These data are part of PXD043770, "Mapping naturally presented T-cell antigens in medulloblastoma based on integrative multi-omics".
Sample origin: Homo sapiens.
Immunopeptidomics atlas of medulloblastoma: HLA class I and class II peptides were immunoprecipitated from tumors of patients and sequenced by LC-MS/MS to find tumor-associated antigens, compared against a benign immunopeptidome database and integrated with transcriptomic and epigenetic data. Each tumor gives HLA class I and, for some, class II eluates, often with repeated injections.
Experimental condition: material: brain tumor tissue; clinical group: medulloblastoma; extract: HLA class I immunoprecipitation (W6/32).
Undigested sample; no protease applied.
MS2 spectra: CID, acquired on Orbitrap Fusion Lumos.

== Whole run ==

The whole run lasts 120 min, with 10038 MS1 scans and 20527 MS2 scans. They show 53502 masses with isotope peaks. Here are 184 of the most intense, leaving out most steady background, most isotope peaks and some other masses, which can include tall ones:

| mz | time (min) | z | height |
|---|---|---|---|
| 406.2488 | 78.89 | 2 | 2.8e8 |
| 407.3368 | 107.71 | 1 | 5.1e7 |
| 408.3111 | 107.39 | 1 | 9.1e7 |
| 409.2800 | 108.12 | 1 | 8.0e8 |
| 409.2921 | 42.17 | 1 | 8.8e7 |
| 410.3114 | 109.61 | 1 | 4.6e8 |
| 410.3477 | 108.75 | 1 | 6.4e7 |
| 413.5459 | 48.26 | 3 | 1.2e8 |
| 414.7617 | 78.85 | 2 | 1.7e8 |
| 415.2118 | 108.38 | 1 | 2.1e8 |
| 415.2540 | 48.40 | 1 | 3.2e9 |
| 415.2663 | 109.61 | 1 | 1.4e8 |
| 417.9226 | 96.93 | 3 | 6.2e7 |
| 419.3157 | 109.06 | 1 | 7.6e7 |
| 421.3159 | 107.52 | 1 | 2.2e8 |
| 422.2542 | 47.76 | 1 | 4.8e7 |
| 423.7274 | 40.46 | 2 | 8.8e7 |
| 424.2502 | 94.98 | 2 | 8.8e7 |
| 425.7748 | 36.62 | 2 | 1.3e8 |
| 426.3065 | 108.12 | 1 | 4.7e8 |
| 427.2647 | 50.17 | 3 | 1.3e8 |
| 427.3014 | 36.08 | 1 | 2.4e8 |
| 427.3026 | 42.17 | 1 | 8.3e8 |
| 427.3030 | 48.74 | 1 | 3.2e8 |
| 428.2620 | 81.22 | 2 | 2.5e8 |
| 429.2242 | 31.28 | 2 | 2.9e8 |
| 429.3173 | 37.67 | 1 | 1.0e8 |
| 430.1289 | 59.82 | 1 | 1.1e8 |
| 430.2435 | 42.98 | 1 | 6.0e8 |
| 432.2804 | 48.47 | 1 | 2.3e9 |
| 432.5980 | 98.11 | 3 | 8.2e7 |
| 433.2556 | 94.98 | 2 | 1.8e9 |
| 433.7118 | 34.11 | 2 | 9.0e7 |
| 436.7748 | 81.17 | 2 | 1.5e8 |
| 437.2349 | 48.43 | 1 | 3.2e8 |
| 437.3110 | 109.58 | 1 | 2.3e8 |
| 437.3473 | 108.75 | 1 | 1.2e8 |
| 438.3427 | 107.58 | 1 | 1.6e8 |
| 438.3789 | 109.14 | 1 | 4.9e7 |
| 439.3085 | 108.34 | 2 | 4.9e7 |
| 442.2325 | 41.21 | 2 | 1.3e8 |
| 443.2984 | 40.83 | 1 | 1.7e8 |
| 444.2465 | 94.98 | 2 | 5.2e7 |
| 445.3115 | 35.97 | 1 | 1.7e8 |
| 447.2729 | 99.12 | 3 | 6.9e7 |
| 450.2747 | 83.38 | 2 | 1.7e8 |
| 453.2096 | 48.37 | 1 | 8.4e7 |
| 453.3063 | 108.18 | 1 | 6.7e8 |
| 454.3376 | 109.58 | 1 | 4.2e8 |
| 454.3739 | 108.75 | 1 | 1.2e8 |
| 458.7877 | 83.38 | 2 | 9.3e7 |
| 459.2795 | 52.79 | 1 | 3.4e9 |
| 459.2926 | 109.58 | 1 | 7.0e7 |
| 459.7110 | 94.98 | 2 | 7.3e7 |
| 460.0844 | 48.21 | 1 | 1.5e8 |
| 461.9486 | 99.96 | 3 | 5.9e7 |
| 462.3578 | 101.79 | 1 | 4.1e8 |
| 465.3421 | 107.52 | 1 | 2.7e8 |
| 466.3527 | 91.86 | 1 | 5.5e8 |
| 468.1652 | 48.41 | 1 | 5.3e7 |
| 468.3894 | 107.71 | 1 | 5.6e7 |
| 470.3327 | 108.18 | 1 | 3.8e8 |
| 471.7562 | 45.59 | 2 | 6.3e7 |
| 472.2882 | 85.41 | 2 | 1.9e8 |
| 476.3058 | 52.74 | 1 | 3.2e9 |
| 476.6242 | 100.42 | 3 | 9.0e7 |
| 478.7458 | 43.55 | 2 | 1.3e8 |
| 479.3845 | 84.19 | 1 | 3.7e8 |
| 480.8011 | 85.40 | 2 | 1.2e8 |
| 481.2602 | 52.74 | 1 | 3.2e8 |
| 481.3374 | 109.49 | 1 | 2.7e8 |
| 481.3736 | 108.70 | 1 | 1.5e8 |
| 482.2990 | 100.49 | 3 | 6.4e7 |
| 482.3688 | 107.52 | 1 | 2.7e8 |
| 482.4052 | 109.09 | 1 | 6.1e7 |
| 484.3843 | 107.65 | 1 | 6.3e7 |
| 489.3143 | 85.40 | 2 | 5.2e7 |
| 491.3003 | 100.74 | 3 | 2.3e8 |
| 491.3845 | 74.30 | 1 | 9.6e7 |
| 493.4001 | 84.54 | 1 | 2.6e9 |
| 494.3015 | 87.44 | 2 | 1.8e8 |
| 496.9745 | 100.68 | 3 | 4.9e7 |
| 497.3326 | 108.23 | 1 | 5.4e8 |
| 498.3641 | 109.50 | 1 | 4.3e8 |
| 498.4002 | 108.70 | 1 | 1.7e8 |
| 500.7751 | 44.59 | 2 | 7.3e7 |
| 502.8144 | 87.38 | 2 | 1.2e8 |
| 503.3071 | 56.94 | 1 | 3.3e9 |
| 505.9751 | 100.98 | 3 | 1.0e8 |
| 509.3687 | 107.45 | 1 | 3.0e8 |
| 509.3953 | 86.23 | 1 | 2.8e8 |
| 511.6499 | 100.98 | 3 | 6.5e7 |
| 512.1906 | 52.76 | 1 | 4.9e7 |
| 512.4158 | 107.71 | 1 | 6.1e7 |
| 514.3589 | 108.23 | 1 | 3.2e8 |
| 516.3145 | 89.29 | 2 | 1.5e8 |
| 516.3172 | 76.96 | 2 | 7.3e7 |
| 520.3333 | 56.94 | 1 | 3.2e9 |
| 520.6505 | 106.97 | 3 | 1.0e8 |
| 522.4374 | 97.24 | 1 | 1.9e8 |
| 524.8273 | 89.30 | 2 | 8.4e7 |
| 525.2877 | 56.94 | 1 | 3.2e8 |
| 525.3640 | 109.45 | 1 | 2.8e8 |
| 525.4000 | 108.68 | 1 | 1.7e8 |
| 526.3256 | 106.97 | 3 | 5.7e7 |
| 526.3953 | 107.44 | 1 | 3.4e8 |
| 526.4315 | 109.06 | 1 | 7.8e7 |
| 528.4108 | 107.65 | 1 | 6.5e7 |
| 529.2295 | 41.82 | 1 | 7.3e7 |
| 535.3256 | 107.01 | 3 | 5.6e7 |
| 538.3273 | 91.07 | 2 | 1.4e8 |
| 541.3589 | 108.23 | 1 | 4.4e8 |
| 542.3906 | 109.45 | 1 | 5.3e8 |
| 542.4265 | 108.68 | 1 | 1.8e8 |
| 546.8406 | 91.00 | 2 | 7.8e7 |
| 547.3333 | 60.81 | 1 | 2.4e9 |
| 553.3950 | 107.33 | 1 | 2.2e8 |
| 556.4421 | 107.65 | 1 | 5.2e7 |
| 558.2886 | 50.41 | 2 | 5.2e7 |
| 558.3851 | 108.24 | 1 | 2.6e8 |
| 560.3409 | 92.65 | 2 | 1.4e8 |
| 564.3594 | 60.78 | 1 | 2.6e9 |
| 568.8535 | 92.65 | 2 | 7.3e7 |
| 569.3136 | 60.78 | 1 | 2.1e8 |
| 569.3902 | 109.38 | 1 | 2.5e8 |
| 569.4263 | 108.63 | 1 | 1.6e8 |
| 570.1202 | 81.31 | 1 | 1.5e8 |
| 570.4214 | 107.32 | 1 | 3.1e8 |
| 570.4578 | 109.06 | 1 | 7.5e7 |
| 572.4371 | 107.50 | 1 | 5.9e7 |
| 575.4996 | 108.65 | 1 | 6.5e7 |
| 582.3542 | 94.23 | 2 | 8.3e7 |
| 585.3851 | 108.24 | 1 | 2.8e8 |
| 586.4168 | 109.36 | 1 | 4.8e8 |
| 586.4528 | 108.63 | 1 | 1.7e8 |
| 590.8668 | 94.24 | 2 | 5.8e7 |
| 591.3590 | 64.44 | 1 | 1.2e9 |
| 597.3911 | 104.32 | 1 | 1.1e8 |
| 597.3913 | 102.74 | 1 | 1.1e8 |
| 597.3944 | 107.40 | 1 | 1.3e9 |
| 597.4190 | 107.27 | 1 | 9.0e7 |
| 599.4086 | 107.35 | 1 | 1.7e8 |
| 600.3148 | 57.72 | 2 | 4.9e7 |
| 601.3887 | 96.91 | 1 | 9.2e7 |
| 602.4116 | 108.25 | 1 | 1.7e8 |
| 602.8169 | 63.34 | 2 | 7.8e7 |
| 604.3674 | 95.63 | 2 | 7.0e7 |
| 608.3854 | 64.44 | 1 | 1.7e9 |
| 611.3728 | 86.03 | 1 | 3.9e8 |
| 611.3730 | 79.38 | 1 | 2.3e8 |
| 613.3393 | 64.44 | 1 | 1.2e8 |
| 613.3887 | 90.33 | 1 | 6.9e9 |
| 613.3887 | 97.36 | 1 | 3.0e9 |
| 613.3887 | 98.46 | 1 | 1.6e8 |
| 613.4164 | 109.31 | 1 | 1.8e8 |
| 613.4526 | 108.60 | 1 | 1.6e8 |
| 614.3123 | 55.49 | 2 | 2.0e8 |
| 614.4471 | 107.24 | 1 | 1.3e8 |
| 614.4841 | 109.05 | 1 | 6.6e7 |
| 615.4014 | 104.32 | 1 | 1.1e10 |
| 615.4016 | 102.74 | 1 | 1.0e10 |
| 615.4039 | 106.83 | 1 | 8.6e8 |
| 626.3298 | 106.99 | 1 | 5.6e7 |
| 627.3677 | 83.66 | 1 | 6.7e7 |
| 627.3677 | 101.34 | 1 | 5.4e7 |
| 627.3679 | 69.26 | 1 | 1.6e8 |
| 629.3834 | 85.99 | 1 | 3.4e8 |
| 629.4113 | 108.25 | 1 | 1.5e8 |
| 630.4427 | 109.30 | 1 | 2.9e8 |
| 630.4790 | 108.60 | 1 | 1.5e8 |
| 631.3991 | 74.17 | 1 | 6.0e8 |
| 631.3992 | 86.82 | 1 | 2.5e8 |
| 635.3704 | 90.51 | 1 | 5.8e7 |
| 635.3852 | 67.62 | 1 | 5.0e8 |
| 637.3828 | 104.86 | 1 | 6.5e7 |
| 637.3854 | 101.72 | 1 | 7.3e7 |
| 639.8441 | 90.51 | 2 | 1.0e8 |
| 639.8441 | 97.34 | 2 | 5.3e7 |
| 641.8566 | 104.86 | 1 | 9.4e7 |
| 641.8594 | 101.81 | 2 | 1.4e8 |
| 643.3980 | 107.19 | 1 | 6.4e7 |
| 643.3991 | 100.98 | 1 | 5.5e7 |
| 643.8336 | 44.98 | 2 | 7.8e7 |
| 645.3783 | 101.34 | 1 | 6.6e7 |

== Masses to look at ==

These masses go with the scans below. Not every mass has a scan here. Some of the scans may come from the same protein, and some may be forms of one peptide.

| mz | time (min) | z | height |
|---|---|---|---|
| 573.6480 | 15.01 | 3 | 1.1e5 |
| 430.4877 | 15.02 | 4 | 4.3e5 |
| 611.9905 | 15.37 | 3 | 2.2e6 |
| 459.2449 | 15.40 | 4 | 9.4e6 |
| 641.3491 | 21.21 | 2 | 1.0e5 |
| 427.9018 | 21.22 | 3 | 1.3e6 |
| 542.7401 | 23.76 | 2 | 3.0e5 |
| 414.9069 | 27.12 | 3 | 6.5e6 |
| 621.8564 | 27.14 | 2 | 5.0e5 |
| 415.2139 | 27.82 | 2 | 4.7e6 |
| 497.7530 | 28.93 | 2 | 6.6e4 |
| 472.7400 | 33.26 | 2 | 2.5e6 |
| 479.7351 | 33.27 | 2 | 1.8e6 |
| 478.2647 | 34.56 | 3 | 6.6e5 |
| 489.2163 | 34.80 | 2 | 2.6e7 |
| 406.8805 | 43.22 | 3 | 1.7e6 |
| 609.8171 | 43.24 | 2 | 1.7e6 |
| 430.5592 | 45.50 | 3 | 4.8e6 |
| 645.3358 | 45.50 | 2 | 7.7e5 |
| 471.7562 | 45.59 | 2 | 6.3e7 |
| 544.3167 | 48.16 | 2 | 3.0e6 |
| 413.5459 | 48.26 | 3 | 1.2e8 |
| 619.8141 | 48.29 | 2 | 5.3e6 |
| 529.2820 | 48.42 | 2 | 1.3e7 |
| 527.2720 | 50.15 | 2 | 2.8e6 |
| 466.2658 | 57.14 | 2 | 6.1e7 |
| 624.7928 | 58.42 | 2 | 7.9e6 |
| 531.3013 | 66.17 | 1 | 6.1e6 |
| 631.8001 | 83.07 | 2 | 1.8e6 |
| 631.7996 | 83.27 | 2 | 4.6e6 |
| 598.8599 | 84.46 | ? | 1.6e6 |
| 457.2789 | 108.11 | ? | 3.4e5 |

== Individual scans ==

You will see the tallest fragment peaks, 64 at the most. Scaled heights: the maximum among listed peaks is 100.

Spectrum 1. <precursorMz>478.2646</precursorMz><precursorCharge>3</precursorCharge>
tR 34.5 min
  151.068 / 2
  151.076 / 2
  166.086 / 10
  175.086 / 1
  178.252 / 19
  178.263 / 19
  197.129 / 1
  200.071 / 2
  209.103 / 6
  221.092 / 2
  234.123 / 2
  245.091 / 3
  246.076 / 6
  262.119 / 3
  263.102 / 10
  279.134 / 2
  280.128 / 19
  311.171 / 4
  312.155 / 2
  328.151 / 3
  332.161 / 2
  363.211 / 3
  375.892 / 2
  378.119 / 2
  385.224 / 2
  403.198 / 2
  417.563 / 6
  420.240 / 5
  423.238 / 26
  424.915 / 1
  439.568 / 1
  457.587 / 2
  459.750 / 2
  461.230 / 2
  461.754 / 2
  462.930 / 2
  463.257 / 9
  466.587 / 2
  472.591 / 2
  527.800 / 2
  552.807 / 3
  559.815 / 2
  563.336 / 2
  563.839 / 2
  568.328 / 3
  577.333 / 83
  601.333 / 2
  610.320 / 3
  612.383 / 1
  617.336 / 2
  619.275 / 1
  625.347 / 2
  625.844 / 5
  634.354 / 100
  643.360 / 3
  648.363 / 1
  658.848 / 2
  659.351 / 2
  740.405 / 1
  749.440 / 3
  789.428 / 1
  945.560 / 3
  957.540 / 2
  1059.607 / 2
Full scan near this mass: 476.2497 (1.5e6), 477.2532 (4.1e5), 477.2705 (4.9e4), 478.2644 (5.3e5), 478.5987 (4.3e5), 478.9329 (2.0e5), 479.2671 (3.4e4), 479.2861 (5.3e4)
Ranking:
1. HAHKLRVDPVNF [0.99]
Protein: Hemoglobin subunit alpha (HBA1, P69905) (or a close relative)
Fragment assignments: 166.09 y1, 197.13 internal PV, 209.10 b2, 262.12 y2-H2O, 263.10 y2-NH3, 280.13 y2, 311.17 internal PVN, 312.16 internal VDP, 328.15 b3-H2O, 363.21 y9^3, 472.59 precursor-NH3^3, 527.80 b9^2, 568.33 b10-H2O^2, 577.33 b10^2, 625.35 b11-H2O^2, 625.84 b11-NH3^2, 634.35 b11^2, 648.36 y11^2, 957.54 b8

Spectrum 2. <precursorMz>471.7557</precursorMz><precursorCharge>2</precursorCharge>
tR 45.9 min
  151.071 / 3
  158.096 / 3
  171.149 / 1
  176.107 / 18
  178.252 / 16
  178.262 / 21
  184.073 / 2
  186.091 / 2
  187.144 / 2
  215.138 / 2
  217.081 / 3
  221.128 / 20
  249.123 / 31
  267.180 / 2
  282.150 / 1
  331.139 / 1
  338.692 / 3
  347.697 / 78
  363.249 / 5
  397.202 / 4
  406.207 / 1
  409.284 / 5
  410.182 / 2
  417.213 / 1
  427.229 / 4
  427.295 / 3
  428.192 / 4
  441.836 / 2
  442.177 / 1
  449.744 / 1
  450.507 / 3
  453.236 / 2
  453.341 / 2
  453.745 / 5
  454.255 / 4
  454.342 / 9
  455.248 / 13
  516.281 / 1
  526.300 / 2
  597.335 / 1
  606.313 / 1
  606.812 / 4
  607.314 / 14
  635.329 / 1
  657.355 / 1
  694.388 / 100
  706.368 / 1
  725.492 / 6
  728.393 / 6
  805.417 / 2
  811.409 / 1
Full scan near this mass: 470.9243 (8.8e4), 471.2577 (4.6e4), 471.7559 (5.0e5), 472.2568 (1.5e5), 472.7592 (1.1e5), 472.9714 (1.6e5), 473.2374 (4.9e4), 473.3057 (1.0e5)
Ranking:
1. FTPAVHASL [0.99]
Protein: Hemoglobin subunit alpha (HBA1, P69905) (or a close relative)
Fragment assignments: 221.13 a2, 249.12 b2, 338.69 y7-H2O^2, 347.70 y7^2, 397.20 b8-H2O^2, 406.21 b8^2, 417.21 b4, 427.23 y4, 516.28 b5, 526.30 y5, 597.34 y6, 635.33 b6-H2O, 694.39 y7, 706.37 b7-H2O, 811.41 b8

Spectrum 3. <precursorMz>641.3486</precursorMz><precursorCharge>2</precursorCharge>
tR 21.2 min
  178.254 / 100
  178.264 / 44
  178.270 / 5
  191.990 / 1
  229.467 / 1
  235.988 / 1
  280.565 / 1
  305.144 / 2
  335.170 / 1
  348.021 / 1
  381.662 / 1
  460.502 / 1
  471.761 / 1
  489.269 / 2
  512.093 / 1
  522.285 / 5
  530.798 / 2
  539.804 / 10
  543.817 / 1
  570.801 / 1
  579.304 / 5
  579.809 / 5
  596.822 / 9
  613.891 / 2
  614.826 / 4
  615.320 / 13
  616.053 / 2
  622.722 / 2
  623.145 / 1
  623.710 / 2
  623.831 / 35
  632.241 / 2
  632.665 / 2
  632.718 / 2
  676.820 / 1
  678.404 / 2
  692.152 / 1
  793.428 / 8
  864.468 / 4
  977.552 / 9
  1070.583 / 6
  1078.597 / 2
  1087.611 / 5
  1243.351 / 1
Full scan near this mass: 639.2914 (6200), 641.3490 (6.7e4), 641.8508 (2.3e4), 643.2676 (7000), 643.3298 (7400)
Ranking:
1. GHGKKVADALTNA [0.98]
Protein: Hemoglobin subunit alpha (HBA1, P69905) (or a close relative)
Fragment assignments: 305.14 y3, 489.27 y5, 530.80 b11-H2O^2, 539.80 b11^2, 596.82 b12^2, 678.40 b7, 793.43 b8, 864.47 b9, 977.55 b10, 1070.58 y11-NH3, 1078.60 b11, 1087.61 y11

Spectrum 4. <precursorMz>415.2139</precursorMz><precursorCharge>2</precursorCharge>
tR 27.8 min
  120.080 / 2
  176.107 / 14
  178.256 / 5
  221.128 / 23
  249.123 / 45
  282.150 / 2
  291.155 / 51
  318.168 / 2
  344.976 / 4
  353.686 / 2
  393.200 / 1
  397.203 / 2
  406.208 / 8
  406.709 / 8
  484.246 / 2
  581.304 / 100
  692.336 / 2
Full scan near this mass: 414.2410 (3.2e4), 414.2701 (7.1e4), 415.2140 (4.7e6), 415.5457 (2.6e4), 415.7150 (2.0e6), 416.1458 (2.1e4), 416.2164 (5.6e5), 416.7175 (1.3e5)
Against scan 2, the neutral mass is about 113.08 Da lighter. Shared peaks include scan 2's b2. Moved by the same mass, divided by the ion's charge: scan 2's y6 to 484.25 (y5 here), y7 to 581.30 (y6 here), y7^2 to 291.16 (y6^2 here).
Ranking:
1. FTPAVHAS [0.90]
Protein: Hemoglobin subunit alpha (HBA1, P69905) (or a close relative)
Fragment assignments: 120.08 immonium F, 221.13 a2, 249.12 b2, 282.15 y6-H2O^2, 291.16 y6^2, 318.17 b6-H2O^2, 353.69 b7-H2O^2, 406.21 precursor-H2O^2, 406.71 precursor-H2O^2 isotope, 484.25 y5, 581.30 y6

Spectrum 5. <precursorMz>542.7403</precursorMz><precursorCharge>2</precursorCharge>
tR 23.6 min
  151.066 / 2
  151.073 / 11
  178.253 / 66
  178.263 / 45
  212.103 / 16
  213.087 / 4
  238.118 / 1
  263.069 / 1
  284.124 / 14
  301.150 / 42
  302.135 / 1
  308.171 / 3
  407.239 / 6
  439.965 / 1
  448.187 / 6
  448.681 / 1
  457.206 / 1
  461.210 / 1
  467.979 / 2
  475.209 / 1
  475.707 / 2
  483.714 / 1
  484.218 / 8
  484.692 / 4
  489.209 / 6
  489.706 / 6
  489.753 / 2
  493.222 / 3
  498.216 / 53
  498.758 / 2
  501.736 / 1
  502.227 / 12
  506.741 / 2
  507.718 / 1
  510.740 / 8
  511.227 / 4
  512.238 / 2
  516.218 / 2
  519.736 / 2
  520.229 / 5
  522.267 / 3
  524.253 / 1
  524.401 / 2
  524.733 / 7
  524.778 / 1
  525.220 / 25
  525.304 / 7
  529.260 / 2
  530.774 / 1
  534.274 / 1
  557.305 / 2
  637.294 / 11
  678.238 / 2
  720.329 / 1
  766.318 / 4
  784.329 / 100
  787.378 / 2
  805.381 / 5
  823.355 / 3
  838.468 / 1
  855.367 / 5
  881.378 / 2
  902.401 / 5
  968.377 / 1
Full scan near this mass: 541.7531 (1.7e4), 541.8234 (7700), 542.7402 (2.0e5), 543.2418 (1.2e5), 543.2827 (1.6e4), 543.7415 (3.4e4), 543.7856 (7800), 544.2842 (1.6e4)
Ranking:
1. VAHVDDM[+15.9949]PNA [0.99]
Protein: Hemoglobin subunit alpha (HBA1, P69905) (or a close relative)
Fragment assignments: 212.10 internal PN, 263.07 internal DM[+15.9949], 284.12 y3-NH3, 301.15 y3, 308.17 b3, 407.24 b4, 448.19 y4, 448.68 y8-H2O^2, 484.69 y9-NH3^2, 489.21 b9-H2O^2, 489.71 b9-NH3^2, 498.22 b9^2, 510.74 precursor-CH4SO^2, 522.27 b5, 637.29 b6, 678.24 y6, 720.33 b7-CH4SO, 766.32 b7-H2O, 784.33 b7, 881.38 b8, 968.38 y9-NH3

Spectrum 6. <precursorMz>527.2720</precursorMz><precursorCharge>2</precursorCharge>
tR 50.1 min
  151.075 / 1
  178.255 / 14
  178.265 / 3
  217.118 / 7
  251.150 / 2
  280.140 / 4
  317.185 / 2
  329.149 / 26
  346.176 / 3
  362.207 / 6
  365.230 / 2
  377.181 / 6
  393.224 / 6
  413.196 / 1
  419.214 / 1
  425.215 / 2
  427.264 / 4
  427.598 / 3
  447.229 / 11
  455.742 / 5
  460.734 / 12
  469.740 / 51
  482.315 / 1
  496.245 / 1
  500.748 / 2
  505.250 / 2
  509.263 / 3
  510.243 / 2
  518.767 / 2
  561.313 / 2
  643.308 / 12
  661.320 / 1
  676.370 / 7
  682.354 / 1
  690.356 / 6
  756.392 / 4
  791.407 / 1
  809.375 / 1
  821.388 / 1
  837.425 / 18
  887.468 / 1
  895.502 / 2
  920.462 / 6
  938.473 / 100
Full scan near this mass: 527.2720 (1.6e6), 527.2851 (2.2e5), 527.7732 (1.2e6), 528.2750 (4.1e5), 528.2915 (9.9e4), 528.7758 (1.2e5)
Ranking:
1. AAHLPAEFTP [0.99]
Protein: Hemoglobin subunit alpha (HBA1, P69905) (or a close relative)
Fragment assignments: 217.12 y2, 251.15 internal HL, 280.14 b3, 346.18 y3-H2O, 365.23 a4, 393.22 b4, 419.21 b8^2, 447.23 y8-H2O^2, 460.73 b9-H2O^2, 469.74 b9^2, 561.31 b6, 643.31 y6-H2O, 661.32 y6, 690.36 b7, 756.39 y7-H2O, 837.43 b8, 920.46 b9-H2O, 938.47 b9

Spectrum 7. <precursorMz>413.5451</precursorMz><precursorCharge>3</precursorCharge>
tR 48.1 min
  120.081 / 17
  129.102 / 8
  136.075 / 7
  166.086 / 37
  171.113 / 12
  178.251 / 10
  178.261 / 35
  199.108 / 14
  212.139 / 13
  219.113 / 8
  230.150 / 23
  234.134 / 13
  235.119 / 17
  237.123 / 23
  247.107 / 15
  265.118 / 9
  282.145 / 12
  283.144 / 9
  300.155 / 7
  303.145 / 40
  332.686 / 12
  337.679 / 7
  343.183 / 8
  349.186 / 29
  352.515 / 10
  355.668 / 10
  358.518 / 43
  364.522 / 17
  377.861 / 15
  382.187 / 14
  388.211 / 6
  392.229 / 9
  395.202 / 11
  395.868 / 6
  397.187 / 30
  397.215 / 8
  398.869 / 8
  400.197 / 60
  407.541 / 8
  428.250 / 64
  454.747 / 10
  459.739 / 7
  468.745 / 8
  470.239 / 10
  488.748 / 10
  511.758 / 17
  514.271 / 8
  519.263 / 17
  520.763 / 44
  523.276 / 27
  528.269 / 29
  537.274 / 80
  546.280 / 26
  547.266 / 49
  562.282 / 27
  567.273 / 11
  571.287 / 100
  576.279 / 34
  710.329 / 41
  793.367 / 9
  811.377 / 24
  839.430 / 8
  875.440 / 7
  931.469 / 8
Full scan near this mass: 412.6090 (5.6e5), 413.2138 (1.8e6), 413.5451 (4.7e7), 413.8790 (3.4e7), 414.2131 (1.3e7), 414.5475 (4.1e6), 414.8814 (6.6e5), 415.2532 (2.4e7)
Ranking:
1. PTTKTYFPHF [0.99]
Protein: Hemoglobin subunit alpha (HBA1, P69905) (or a close relative)
Fragment assignments: 120.08 immonium F, 136.08 immonium Y, 166.09 y1, 171.11 a2, 199.11 b2, 212.14 internal TK-H2O, 230.15 internal TK, 235.12 internal PH, 237.12 internal TY-CO, 247.11 internal TY-H2O, 265.12 internal TY, 282.15 b3-H2O, 300.16 b3, 303.15 y2, 337.68 b6-H2O^2, 355.67 y5^2, 382.19 y3-H2O, 397.19 y6-H2O^2, 400.20 y3, 407.54 precursor-H2O^3, 428.25 b4, 459.74 b8-H2O^2, 468.75 b8^2, 470.24 y7^2, 511.76 y8-H2O^2, 520.76 y8^2, 528.27 b9-H2O^2, 537.27 b9^2, 547.27 y4, 562.28 y9-H2O^2, 571.29 y9^2, 710.33 y5, 793.37 y6-H2O, 811.38 y6, 839.43 b7

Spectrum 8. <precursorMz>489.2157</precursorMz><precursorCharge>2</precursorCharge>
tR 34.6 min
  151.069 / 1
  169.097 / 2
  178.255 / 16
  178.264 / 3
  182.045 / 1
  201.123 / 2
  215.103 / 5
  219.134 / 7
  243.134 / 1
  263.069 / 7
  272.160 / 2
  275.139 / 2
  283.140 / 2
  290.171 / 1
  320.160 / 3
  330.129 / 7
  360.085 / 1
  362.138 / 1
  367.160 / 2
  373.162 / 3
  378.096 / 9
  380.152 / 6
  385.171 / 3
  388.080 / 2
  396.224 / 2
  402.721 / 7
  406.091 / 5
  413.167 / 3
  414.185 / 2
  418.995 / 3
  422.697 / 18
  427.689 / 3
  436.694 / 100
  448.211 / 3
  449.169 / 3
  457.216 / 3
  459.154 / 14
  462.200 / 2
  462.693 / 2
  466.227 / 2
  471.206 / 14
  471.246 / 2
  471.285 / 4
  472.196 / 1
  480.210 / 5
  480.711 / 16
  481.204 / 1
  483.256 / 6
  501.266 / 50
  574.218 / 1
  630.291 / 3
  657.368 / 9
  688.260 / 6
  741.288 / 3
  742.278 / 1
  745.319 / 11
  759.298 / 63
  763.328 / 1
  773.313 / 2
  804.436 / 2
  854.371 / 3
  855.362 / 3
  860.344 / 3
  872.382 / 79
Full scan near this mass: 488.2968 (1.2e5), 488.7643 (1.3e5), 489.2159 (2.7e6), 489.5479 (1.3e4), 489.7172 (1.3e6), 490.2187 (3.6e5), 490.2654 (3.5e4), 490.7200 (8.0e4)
Ranking:
1. VDDM[+15.9949]PNALS [0.99]
Protein: Hemoglobin subunit alpha (HBA1, P69905) (or a close relative)
Fragment assignments: 201.12 y2-H2O, 215.10 b2, 219.13 y2, 263.07 internal DM[+15.9949], 272.16 y3-H2O, 283.14 internal PNA, 290.17 y3, 330.13 b3, 378.10 internal DDM[+15.9949], 396.22 internal PNAL, 413.17 b4-CH4SO, 457.22 precursor-CH4SO^2, 459.15 b4-H2O, 480.21 precursor-H2O^2, 483.26 y5-H2O, 501.27 y5, 574.22 b5, 630.29 y6-H2O, 688.26 b6, 741.29 b7-H2O, 742.28 b7-NH3, 745.32 y7-H2O, 759.30 b7, 763.33 y7, 854.37 b8-H2O, 855.36 b8-NH3, 860.34 y8-H2O, 872.38 b8

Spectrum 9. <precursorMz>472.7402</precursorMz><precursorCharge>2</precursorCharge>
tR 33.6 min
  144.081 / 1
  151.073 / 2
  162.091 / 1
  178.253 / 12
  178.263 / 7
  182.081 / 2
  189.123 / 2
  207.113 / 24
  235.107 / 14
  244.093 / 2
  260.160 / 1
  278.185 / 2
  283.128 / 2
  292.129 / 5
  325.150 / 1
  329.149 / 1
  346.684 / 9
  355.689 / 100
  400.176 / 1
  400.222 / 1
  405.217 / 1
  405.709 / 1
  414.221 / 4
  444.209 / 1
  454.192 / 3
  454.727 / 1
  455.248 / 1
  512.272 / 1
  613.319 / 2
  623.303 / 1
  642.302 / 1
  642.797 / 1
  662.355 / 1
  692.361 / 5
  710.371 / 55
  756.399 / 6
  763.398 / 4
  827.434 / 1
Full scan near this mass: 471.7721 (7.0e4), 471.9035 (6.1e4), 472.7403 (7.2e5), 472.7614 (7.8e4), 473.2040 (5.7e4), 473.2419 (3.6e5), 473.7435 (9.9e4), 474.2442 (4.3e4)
Ranking:
1. SFPTTKTY [0.99]
Protein: Hemoglobin subunit alpha (HBA1, P69905) (or a close relative)
Fragment assignments: 182.08 y1, 207.11 a2, 235.11 b2, 283.13 y2, 346.68 y6-H2O^2, 355.69 y6^2, 512.27 y4, 613.32 y5, 662.36 b6, 692.36 y6-H2O, 710.37 y6, 763.40 b7

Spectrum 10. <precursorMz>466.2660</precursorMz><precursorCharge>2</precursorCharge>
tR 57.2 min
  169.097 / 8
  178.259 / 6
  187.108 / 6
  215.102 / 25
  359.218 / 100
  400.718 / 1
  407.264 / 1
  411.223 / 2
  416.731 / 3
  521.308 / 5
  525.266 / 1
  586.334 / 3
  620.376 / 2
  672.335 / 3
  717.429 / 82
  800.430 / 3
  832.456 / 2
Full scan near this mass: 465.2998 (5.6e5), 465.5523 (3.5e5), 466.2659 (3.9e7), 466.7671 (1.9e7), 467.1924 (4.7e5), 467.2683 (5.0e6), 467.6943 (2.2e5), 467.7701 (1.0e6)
Ranking:
1. VDPVNFKL [0.99]
Protein: Hemoglobin subunit alpha (HBA1, P69905) (or a close relative)
Fragment assignments: 187.11 a2, 215.10 b2, 359.22 y6^2, 400.72 b7^2, 407.26 y3, 411.22 b4, 416.73 y7^2, 521.31 y4, 525.27 b5, 586.33 internal PVNFK, 620.38 y5, 672.34 b6, 717.43 y6, 800.43 b7, 832.46 y7

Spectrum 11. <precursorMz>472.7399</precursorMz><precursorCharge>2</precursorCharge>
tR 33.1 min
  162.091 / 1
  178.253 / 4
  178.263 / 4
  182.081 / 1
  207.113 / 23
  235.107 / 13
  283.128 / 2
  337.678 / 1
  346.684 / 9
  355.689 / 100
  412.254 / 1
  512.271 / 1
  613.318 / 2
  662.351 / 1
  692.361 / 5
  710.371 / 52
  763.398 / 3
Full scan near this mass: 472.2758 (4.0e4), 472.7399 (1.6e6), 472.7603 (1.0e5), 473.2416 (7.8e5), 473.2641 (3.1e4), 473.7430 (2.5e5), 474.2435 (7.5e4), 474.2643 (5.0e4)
Same precursor as scan 9 and at about the same time. The peaks in common include that scan's b6, b7, y1, y2, y4, y5, y6 and y6^2.
Ranking:
1. SFPTTKTY [0.99]
Protein: Hemoglobin subunit alpha (HBA1, P69905) (or a close relative)
Fragment assignments: 182.08 y1, 207.11 a2, 235.11 b2, 283.13 y2, 346.68 y6-H2O^2, 355.69 y6^2, 512.27 y4, 613.32 y5, 662.35 b6, 692.36 y6-H2O, 710.37 y6, 763.40 b7

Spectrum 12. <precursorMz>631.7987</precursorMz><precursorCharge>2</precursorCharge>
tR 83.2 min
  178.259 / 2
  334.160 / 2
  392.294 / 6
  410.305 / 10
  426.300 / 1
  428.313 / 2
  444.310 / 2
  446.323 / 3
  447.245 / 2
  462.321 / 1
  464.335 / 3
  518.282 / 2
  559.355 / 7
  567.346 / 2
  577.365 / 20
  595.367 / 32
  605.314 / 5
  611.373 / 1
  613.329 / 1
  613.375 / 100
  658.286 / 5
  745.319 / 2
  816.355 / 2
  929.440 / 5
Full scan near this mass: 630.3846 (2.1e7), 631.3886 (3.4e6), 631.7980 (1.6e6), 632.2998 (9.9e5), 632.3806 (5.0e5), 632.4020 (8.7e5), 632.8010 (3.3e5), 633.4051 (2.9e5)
Ranking:
1. DM[+15.9949]PNALSALSDL [0.90]
Protein: Hemoglobin subunit alpha (HBA1, P69905) (or a close relative)
Fragment assignments: 334.16 y3, 447.25 y4, 518.28 y5, 605.31 y6, 658.29 b6, 745.32 b7, 816.36 b8, 929.44 b9

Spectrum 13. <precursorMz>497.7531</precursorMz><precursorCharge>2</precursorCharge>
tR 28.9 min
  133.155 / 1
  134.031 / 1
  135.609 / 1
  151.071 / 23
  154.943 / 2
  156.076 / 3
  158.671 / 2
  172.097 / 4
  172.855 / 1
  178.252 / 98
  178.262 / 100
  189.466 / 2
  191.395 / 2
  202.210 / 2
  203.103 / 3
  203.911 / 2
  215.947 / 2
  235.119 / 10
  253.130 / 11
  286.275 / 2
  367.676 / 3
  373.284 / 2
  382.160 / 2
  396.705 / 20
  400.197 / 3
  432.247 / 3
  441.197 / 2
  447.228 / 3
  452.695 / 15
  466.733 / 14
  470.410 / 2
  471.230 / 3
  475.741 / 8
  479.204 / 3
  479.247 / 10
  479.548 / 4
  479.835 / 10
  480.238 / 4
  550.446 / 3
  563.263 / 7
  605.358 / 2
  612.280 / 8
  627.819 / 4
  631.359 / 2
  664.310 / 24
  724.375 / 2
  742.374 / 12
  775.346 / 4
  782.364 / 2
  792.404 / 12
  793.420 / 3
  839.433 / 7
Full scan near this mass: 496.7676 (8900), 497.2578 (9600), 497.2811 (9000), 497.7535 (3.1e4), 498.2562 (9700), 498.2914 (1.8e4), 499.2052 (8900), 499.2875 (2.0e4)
Ranking:
1. TTKTYFPH [0.99]
Protein: Hemoglobin subunit alpha (HBA1, P69905) (or a close relative)
Fragment assignments: 156.08 y1, 203.10 b2, 235.12 y2-H2O, 253.13 y2, 396.71 y6^2, 400.20 y3, 432.25 b4, 447.23 y7^2, 563.26 y4, 664.31 y5, 724.38 b6-H2O, 742.37 b6, 792.40 y6, 839.43 b7

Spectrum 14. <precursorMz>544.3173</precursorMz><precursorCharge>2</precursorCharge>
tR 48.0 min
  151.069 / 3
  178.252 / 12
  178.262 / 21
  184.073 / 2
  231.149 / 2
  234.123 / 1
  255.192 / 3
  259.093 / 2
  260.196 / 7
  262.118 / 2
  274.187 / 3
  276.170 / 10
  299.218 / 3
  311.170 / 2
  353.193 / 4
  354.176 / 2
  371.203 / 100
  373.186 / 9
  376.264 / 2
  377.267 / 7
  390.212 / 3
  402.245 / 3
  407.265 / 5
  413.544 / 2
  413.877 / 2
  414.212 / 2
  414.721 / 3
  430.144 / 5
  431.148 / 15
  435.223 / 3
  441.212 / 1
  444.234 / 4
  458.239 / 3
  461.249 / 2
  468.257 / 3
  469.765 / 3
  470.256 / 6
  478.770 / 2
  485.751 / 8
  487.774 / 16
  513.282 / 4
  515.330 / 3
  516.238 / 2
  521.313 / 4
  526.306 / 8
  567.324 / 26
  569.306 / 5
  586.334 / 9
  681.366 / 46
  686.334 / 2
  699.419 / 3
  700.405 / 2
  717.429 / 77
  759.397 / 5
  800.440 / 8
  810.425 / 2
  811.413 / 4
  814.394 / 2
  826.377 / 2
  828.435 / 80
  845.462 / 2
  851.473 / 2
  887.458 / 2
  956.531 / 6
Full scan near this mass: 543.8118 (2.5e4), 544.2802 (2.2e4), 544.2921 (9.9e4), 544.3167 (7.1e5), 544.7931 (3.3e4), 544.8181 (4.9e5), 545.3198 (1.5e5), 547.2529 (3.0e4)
Relative to scan 10, this peptide measures about 156.10 Da heavier. Shared peaks include scan 10's y3, y4 and y6. Moved by the same mass: scan 10's b2 to 371.20 (b3 here), b4 to 567.32 (b5 here), b5 to 681.37 (b6 here), b6 to 828.44 (b7 here), b7 to 956.53 (b8 here).
Ranking:
1. RVDPVNFKL [0.99]
Protein: Hemoglobin subunit alpha (HBA1, P69905) (or a close relative)
Fragment assignments: 234.12 internal NF-CO, 260.20 y2, 262.12 internal NF, 276.17 internal FK, 311.17 internal PVN, 353.19 b3-H2O, 354.18 b3-NH3, 371.20 b3, 390.21 internal NFK, 407.27 y3, 414.72 b7^2, 458.24 internal PVNF, 468.26 b4, 469.77 b8-H2O^2, 470.26 b8-NH3^2, 478.77 b8^2, 521.31 y4, 567.32 b5, 586.33 internal PVNFK, 681.37 b6, 700.41 y6-NH3, 717.43 y6, 800.44 a7, 810.43 b7-H2O, 811.41 b7-NH3, 828.44 b7, 956.53 b8

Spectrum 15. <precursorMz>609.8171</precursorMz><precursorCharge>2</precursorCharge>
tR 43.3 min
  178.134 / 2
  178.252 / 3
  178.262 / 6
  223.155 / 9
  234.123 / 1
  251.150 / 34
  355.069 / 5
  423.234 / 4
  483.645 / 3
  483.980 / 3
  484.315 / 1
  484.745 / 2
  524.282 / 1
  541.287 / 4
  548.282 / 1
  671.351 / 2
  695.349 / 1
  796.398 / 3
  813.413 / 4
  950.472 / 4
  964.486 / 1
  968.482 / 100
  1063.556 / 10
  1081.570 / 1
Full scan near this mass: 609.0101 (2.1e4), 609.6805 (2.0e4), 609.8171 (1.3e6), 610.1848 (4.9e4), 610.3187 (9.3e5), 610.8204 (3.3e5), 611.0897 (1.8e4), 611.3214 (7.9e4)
Ranking:
1. HLPAEFTPAVH [0.99]
Protein: Hemoglobin subunit alpha (HBA1, P69905) (or a close relative)
Fragment assignments: 223.16 a2, 251.15 b2, 423.23 y4, 484.75 y9^2, 524.28 y5, 541.29 y10^2, 548.28 b5, 671.35 y6, 695.35 b6, 796.40 b7, 950.47 y9-H2O, 964.49 b9, 968.48 y9, 1063.56 b10, 1081.57 y10

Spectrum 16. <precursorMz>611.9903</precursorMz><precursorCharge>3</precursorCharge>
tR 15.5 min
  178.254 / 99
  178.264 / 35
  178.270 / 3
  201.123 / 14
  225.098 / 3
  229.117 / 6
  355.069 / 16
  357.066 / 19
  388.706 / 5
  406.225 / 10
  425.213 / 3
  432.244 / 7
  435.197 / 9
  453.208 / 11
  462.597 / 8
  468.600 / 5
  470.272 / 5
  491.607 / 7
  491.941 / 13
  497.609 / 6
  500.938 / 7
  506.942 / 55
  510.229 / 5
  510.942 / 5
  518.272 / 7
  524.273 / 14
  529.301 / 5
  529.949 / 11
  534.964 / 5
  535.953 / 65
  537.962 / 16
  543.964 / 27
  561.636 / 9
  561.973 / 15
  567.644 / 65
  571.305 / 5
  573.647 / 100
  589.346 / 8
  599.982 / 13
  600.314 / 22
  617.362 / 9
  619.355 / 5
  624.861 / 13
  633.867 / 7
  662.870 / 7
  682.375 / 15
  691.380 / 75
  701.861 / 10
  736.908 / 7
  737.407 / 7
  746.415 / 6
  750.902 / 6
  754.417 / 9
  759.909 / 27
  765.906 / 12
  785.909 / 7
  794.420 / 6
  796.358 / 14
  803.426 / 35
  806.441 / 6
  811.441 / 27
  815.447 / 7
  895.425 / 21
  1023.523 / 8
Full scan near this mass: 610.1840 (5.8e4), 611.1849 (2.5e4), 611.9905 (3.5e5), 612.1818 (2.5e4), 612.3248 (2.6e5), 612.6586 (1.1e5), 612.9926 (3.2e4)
Ranking:
1. DLSHGSAQVKGHGKKVAD [0.99]
Protein: Hemoglobin subunit alpha (HBA1, P69905) (or a close relative)
Fragment assignments: 201.12 a2, 229.12 b2, 406.23 y8^2, 425.21 a4, 432.24 y4, 435.20 b4-H2O, 453.21 b4, 470.27 y9^2, 506.94 y15^3, 510.23 b5, 535.95 y16^3, 573.65 y17^3, 617.36 y6, 619.36 y12^2, 662.87 y13^2, 682.38 y14-H2O^2, 691.38 y14^2, 701.86 b14^2, 750.90 y15-H2O^2, 754.42 y7, 759.91 y15^2, 765.91 b15^2, 794.42 y8-NH3, 796.36 b8, 803.43 y16^2, 806.44 b16-H2O^2, 811.44 y8, 815.45 b16^2, 895.43 b9, 1023.52 b10

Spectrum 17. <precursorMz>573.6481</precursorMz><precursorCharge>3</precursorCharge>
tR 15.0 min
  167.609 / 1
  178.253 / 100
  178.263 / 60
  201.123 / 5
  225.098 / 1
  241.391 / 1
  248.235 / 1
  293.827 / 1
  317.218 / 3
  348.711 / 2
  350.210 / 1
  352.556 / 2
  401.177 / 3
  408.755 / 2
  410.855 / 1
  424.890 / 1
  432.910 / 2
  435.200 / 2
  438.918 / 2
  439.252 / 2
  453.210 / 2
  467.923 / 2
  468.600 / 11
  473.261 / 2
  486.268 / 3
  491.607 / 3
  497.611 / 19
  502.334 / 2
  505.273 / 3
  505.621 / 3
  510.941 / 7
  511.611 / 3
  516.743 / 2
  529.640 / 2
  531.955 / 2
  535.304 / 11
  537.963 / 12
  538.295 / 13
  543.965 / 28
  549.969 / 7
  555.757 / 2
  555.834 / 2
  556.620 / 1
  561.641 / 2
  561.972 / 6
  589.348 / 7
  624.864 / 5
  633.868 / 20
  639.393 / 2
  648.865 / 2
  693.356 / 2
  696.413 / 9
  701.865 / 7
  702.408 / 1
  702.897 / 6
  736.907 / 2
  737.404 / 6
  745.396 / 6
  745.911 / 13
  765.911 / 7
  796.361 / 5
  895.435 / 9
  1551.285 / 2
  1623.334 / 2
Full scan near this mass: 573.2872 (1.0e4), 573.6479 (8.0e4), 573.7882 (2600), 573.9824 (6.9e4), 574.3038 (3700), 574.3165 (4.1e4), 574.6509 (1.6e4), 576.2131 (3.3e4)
Against scan 16, the neutral mass is about 115.03 Da lighter. The peaks in common include that scan's b4, b8, b9, b14^2 and b15^2. Moved by the same mass, divided by the ion's charge: that scan's y4 to 317.22 (y3 here), y6 to 502.33 (y5 here), y7 to 639.39 (y6 here), y8 to 696.41 (y7 here), y8^2 to 348.71 (y7^2 here).
Ranking:
1. DLSHGSAQVKGHGKKVA [0.99]
Protein: Hemoglobin subunit alpha (HBA1, P69905) (or a close relative)
Fragment assignments: 201.12 a2, 317.22 y3, 348.71 y7^2, 435.20 b4-H2O, 453.21 b4, 468.60 y14^3, 497.61 y15^3, 502.33 y5, 535.30 y16^3, 624.86 y13-H2O^2, 633.87 y13^2, 639.39 y6, 693.36 b14-NH3^2, 696.41 y7, 701.87 b14^2, 702.41 y14^2, 736.91 y15-H2O^2, 737.40 y15-NH3^2, 745.91 y15^2, 765.91 b15^2, 796.36 b8, 895.44 b9

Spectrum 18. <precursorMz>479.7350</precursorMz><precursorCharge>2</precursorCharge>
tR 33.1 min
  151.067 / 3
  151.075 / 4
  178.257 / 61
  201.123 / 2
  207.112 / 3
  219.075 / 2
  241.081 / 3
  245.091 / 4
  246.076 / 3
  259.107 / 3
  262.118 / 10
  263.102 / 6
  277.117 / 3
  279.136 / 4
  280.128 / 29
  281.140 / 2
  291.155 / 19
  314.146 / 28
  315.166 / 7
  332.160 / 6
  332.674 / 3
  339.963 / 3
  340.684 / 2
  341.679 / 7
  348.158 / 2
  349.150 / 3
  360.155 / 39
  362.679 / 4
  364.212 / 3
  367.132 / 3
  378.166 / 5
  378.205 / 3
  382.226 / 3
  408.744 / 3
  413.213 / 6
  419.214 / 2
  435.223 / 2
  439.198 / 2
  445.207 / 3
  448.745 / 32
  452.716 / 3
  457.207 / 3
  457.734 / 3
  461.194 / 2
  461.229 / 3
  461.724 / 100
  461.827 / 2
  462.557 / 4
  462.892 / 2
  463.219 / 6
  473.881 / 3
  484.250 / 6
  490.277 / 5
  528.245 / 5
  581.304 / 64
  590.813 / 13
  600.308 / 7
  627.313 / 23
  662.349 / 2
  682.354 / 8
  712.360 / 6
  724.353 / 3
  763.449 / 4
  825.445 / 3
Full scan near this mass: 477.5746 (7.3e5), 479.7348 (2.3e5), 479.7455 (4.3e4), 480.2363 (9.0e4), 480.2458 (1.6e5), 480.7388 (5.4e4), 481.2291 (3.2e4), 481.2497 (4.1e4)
Relative to scan 4, the neutral mass is about 129.04 Da heavier. Shared peaks include scan 4's y5, y6 and y6^2. Shifted by that mass: that scan's b2 to 378.17 (b3 here).
Ranking:
1. EFTPAVHAS [0.99]
Protein: Hemoglobin subunit alpha (HBA1, P69905) (or a close relative)
Fragment assignments: 207.11 y4^2, 259.11 b2-H2O, 277.12 b2, 291.16 y6^2, 314.15 y3, 332.67 y7-H2O^2, 341.68 y7^2, 360.16 b3-H2O, 378.17 b3, 413.21 y4, 457.21 b4-H2O, 484.25 y5, 528.25 b5-H2O, 581.30 y6, 627.31 b6-H2O, 682.35 y7

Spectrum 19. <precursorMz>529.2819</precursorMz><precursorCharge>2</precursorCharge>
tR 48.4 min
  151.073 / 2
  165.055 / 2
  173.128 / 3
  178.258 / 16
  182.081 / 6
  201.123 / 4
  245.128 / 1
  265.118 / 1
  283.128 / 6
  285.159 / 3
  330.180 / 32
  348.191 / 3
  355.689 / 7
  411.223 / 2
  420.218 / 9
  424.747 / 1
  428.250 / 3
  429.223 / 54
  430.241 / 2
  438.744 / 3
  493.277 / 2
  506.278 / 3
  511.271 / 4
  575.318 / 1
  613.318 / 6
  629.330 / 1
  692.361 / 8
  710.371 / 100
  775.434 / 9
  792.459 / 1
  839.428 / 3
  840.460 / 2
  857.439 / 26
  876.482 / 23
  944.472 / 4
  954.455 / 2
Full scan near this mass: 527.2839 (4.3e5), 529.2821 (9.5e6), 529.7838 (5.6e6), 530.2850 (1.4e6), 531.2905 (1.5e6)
Relative to scan 9, this peptide measures about 113.08 Da heavier. Shared peaks include scan 9's y1, y2, y5, y6 and y6^2. Moved by the same mass: scan 9's b2 to 348.19 (b3 here), b6 to 775.43 (b7 here), b7 to 876.48 (b8 here).
Ranking:
1. LSFPTTKTY [0.99]
Protein: Hemoglobin subunit alpha (HBA1, P69905) (or a close relative)
Fragment assignments: 173.13 a2, 182.08 y1, 201.12 b2, 245.13 internal FP, 265.12 y2-H2O, 283.13 y2, 330.18 b3-H2O, 348.19 b3, 355.69 y6^2, 411.22 y3, 420.22 y7-H2O^2, 428.25 internal PTTK, 429.22 y7^2, 438.74 b8^2, 613.32 y5, 629.33 b6-H2O, 692.36 y6-H2O, 710.37 y6, 775.43 b7, 839.43 y7-H2O, 857.44 y7, 876.48 b8, 944.47 y8

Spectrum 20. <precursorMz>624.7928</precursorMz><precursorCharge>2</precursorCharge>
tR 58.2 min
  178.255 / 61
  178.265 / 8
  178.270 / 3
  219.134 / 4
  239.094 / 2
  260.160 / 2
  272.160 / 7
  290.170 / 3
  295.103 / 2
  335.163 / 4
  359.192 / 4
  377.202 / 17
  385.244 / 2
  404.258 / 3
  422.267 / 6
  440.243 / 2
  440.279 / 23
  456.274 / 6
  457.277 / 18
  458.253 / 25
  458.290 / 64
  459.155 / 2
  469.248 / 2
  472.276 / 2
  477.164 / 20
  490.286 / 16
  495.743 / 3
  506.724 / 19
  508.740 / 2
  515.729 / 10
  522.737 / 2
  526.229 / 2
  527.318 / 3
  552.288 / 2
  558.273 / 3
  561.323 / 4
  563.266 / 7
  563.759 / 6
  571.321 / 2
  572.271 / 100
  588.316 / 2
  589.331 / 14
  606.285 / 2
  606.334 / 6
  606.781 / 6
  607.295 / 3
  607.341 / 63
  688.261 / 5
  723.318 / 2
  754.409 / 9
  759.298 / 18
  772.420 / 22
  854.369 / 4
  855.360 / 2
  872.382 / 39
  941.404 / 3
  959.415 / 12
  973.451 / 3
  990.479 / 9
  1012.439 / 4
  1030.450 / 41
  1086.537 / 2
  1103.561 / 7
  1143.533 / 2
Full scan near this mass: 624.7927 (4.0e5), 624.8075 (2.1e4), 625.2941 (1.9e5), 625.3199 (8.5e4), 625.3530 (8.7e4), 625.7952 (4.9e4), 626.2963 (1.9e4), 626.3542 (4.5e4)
Compared with scan 8, this peptide measures about 271.15 Da heavier. The peaks in common include that scan's b6, b7, b8, y2 and y3. Shifted by that mass: that scan's y5 to 772.42 (y8 here).
Ranking:
1. VDDM[+15.9949]PNALSALS [0.99]
Protein: Hemoglobin subunit alpha (HBA1, P69905) (or a close relative)
Fragment assignments: 219.13 y2, 272.16 y3-H2O, 290.17 y3, 359.19 y4-H2O, 377.20 y4, 385.24 internal LSAL, 459.16 b4-H2O, 472.28 y5-H2O, 477.16 b4, 490.29 y5, 561.32 y6, 688.26 b6, 754.41 y8-H2O, 759.30 b7, 772.42 y8, 854.37 b8-H2O, 855.36 b8-NH3, 872.38 b8, 941.40 b9-H2O, 959.42 b9, 1012.44 b10-H2O, 1030.45 b10, 1143.53 b11

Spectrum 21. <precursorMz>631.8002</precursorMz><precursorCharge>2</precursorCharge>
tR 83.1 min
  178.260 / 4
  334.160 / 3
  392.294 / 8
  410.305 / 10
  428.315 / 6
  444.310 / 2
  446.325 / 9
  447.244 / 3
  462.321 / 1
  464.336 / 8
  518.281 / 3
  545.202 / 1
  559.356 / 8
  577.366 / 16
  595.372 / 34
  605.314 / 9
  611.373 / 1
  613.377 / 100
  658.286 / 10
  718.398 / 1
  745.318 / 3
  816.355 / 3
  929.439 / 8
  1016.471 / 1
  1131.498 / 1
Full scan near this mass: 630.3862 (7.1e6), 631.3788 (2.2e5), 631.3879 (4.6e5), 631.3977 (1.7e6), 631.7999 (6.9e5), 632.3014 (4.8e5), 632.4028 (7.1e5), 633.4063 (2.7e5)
The same precursor as scan 12 and at about the same time. The peaks in common include scan 12's b6, b7, b8, b9, y3, y4, y5 and y6.
Ranking:
1. DM[+15.9949]PNALSALSDL [0.99]
Protein: Hemoglobin subunit alpha (HBA1, P69905) (or a close relative)
Fragment assignments: 334.16 y3, 447.24 y4, 518.28 y5, 545.20 b5, 605.31 y6, 658.29 b6, 718.40 y7, 745.32 b7, 816.36 b8, 929.44 b9, 1016.47 b10, 1131.50 b11

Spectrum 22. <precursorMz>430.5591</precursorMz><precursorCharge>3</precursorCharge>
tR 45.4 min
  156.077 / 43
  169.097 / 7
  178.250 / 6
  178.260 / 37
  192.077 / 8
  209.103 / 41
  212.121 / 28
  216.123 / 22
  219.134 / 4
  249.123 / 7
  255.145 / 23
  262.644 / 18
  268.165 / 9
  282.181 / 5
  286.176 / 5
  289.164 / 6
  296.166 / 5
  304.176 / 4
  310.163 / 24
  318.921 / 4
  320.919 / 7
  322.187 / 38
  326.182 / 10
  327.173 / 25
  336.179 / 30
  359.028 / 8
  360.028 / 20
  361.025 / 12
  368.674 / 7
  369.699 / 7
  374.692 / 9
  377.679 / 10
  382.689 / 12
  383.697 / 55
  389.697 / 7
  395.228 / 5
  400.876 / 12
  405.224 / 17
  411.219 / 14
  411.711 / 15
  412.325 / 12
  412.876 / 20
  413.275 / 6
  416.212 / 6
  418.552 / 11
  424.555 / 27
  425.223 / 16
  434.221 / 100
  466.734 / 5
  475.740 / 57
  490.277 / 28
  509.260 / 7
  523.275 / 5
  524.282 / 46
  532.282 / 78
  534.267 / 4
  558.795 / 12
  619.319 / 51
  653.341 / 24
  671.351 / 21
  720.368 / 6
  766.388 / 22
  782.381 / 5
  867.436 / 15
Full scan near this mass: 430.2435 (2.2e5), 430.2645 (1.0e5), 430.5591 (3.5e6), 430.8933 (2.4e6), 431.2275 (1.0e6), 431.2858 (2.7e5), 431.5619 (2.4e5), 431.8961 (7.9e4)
Against scan 15, the neutral mass is about 71.04 Da heavier. The peaks in common include that scan's y5 and y6. Moved by the same mass: scan 15's b2 to 322.19 (b3 here), b5 to 619.32 (b6 here), b6 to 766.39 (b7 here), b7 to 867.44 (b8 here).
Ranking:
1. AHLPAEFTPAVH [0.99]
Protein: Hemoglobin subunit alpha (HBA1, P69905) (or a close relative)
Fragment assignments: 156.08 y1, 169.10 internal PA, 209.10 b2, 212.12 y4^2, 249.12 internal FT, 255.15 y2, 262.64 y5^2, 268.17 internal PAV, 282.18 internal LPA, 304.18 b3-H2O, 310.16 b6^2, 322.19 b3, 326.18 y3, 327.17 y6-H2O^2, 336.18 y6^2, 374.69 b7-H2O^2, 383.70 b7^2, 405.22 y4-H2O, 424.56 precursor-H2O^3, 434.22 b8^2, 475.74 y9-H2O^2, 490.28 b5, 509.26 b10-H2O^2, 524.28 y5, 532.28 y10-H2O^2, 558.80 b11-H2O^2, 619.32 b6, 653.34 y6-H2O, 671.35 y6, 766.39 b7, 782.38 y7-H2O, 867.44 b8

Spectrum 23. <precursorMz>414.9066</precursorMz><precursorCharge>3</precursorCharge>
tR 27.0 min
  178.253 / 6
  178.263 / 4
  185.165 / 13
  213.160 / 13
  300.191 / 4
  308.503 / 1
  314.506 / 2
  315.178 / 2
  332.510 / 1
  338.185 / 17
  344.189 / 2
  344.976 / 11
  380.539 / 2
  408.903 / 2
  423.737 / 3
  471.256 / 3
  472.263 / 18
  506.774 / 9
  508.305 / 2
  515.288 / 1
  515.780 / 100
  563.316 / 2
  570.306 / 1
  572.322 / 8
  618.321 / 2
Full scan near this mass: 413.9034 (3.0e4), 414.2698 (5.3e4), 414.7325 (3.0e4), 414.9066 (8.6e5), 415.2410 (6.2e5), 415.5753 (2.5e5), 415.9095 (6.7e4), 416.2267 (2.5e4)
Ranking:
1. VLSPADKTNVKA [0.90]
Protein: Hemoglobin subunit alpha (HBA1, P69905) (or a close relative)
Fragment assignments: 185.17 a2, 213.16 b2, 300.19 b3, 315.18 y9^3, 344.19 y10^3, 408.90 precursor-H2O^3, 423.74 y8^2, 472.26 y9^2, 506.77 y10-H2O^2, 515.78 y10^2, 563.32 y11-H2O^2, 572.32 y11^2

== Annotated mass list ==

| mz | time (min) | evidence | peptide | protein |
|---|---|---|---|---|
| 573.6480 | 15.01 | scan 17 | DLSHGSAQVKGHGKKVA | HBA1 (or a close relative) |
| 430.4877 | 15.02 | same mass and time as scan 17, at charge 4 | DLSHGSAQVKGHGKKVA | HBA1 (or a close relative) |
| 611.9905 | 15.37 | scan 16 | DLSHGSAQVKGHGKKVAD | HBA1 (or a close relative) |
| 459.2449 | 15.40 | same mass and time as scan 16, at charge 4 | DLSHGSAQVKGHGKKVAD | HBA1 (or a close relative) |
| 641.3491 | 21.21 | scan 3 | GHGKKVADALTNA | HBA1 (or a close relative) |
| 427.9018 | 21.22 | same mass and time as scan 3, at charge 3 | GHGKKVADALTNA | HBA1 (or a close relative) |
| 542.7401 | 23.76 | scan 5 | VAHVDDM[+15.9949]PNA | HBA1 (or a close relative) |
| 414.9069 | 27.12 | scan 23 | VLSPADKTNVKA | HBA1 (or a close relative) |
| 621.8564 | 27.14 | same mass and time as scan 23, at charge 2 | VLSPADKTNVKA | HBA1 (or a close relative) |
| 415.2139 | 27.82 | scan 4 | FTPAVHAS | HBA1 (or a close relative) |
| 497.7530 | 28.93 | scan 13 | TTKTYFPH | HBA1 (or a close relative) |
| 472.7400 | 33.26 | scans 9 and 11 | SFPTTKTY | HBA1 (or a close relative) |
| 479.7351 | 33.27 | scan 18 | EFTPAVHAS | HBA1 (or a close relative) |
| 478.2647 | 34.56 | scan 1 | HAHKLRVDPVNF | HBA1 (or a close relative) |
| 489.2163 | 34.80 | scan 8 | VDDM[+15.9949]PNALS | HBA1 (or a close relative) |
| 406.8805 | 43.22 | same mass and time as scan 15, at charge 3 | HLPAEFTPAVH | HBA1 (or a close relative) |
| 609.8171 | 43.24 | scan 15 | HLPAEFTPAVH | HBA1 (or a close relative) |
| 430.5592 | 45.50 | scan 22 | AHLPAEFTPAVH | HBA1 (or a close relative) |
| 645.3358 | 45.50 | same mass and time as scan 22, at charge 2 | AHLPAEFTPAVH | HBA1 (or a close relative) |
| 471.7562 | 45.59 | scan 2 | FTPAVHASL | HBA1 (or a close relative) |
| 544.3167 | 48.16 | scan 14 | RVDPVNFKL | HBA1 (or a close relative) |
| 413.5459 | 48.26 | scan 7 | PTTKTYFPHF | HBA1 (or a close relative) |
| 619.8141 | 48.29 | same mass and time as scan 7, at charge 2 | PTTKTYFPHF | HBA1 (or a close relative) |
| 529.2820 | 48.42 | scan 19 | LSFPTTKTY | HBA1 (or a close relative) |
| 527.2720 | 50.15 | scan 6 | AAHLPAEFTP | HBA1 (or a close relative) |
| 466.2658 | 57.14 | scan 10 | VDPVNFKL | HBA1 (or a close relative) |
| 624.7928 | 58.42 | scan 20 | VDDM[+15.9949]PNALSALS | HBA1 (or a close relative) |
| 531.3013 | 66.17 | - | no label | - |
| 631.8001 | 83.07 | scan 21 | DM[+15.9949]PNALSALSDL | HBA1 (or a close relative) |
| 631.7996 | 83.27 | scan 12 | DM[+15.9949]PNALSALSDL | HBA1 (or a close relative) |
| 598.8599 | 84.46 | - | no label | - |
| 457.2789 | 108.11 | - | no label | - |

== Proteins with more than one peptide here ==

- Scans 1, 2, 3, 4, 5, 6, 7, 8, 9, 10, 11, 12, 13, 14, 15, 16, 17, 18, 19, 20, 21, 22 and 23: 21 peptides of Hemoglobin subunit alpha (HBA1, P69905). These scans cover residues 2-13, 35-101 and 111-126 of its 142 residues. 2 of the peptides could also come from a close relative.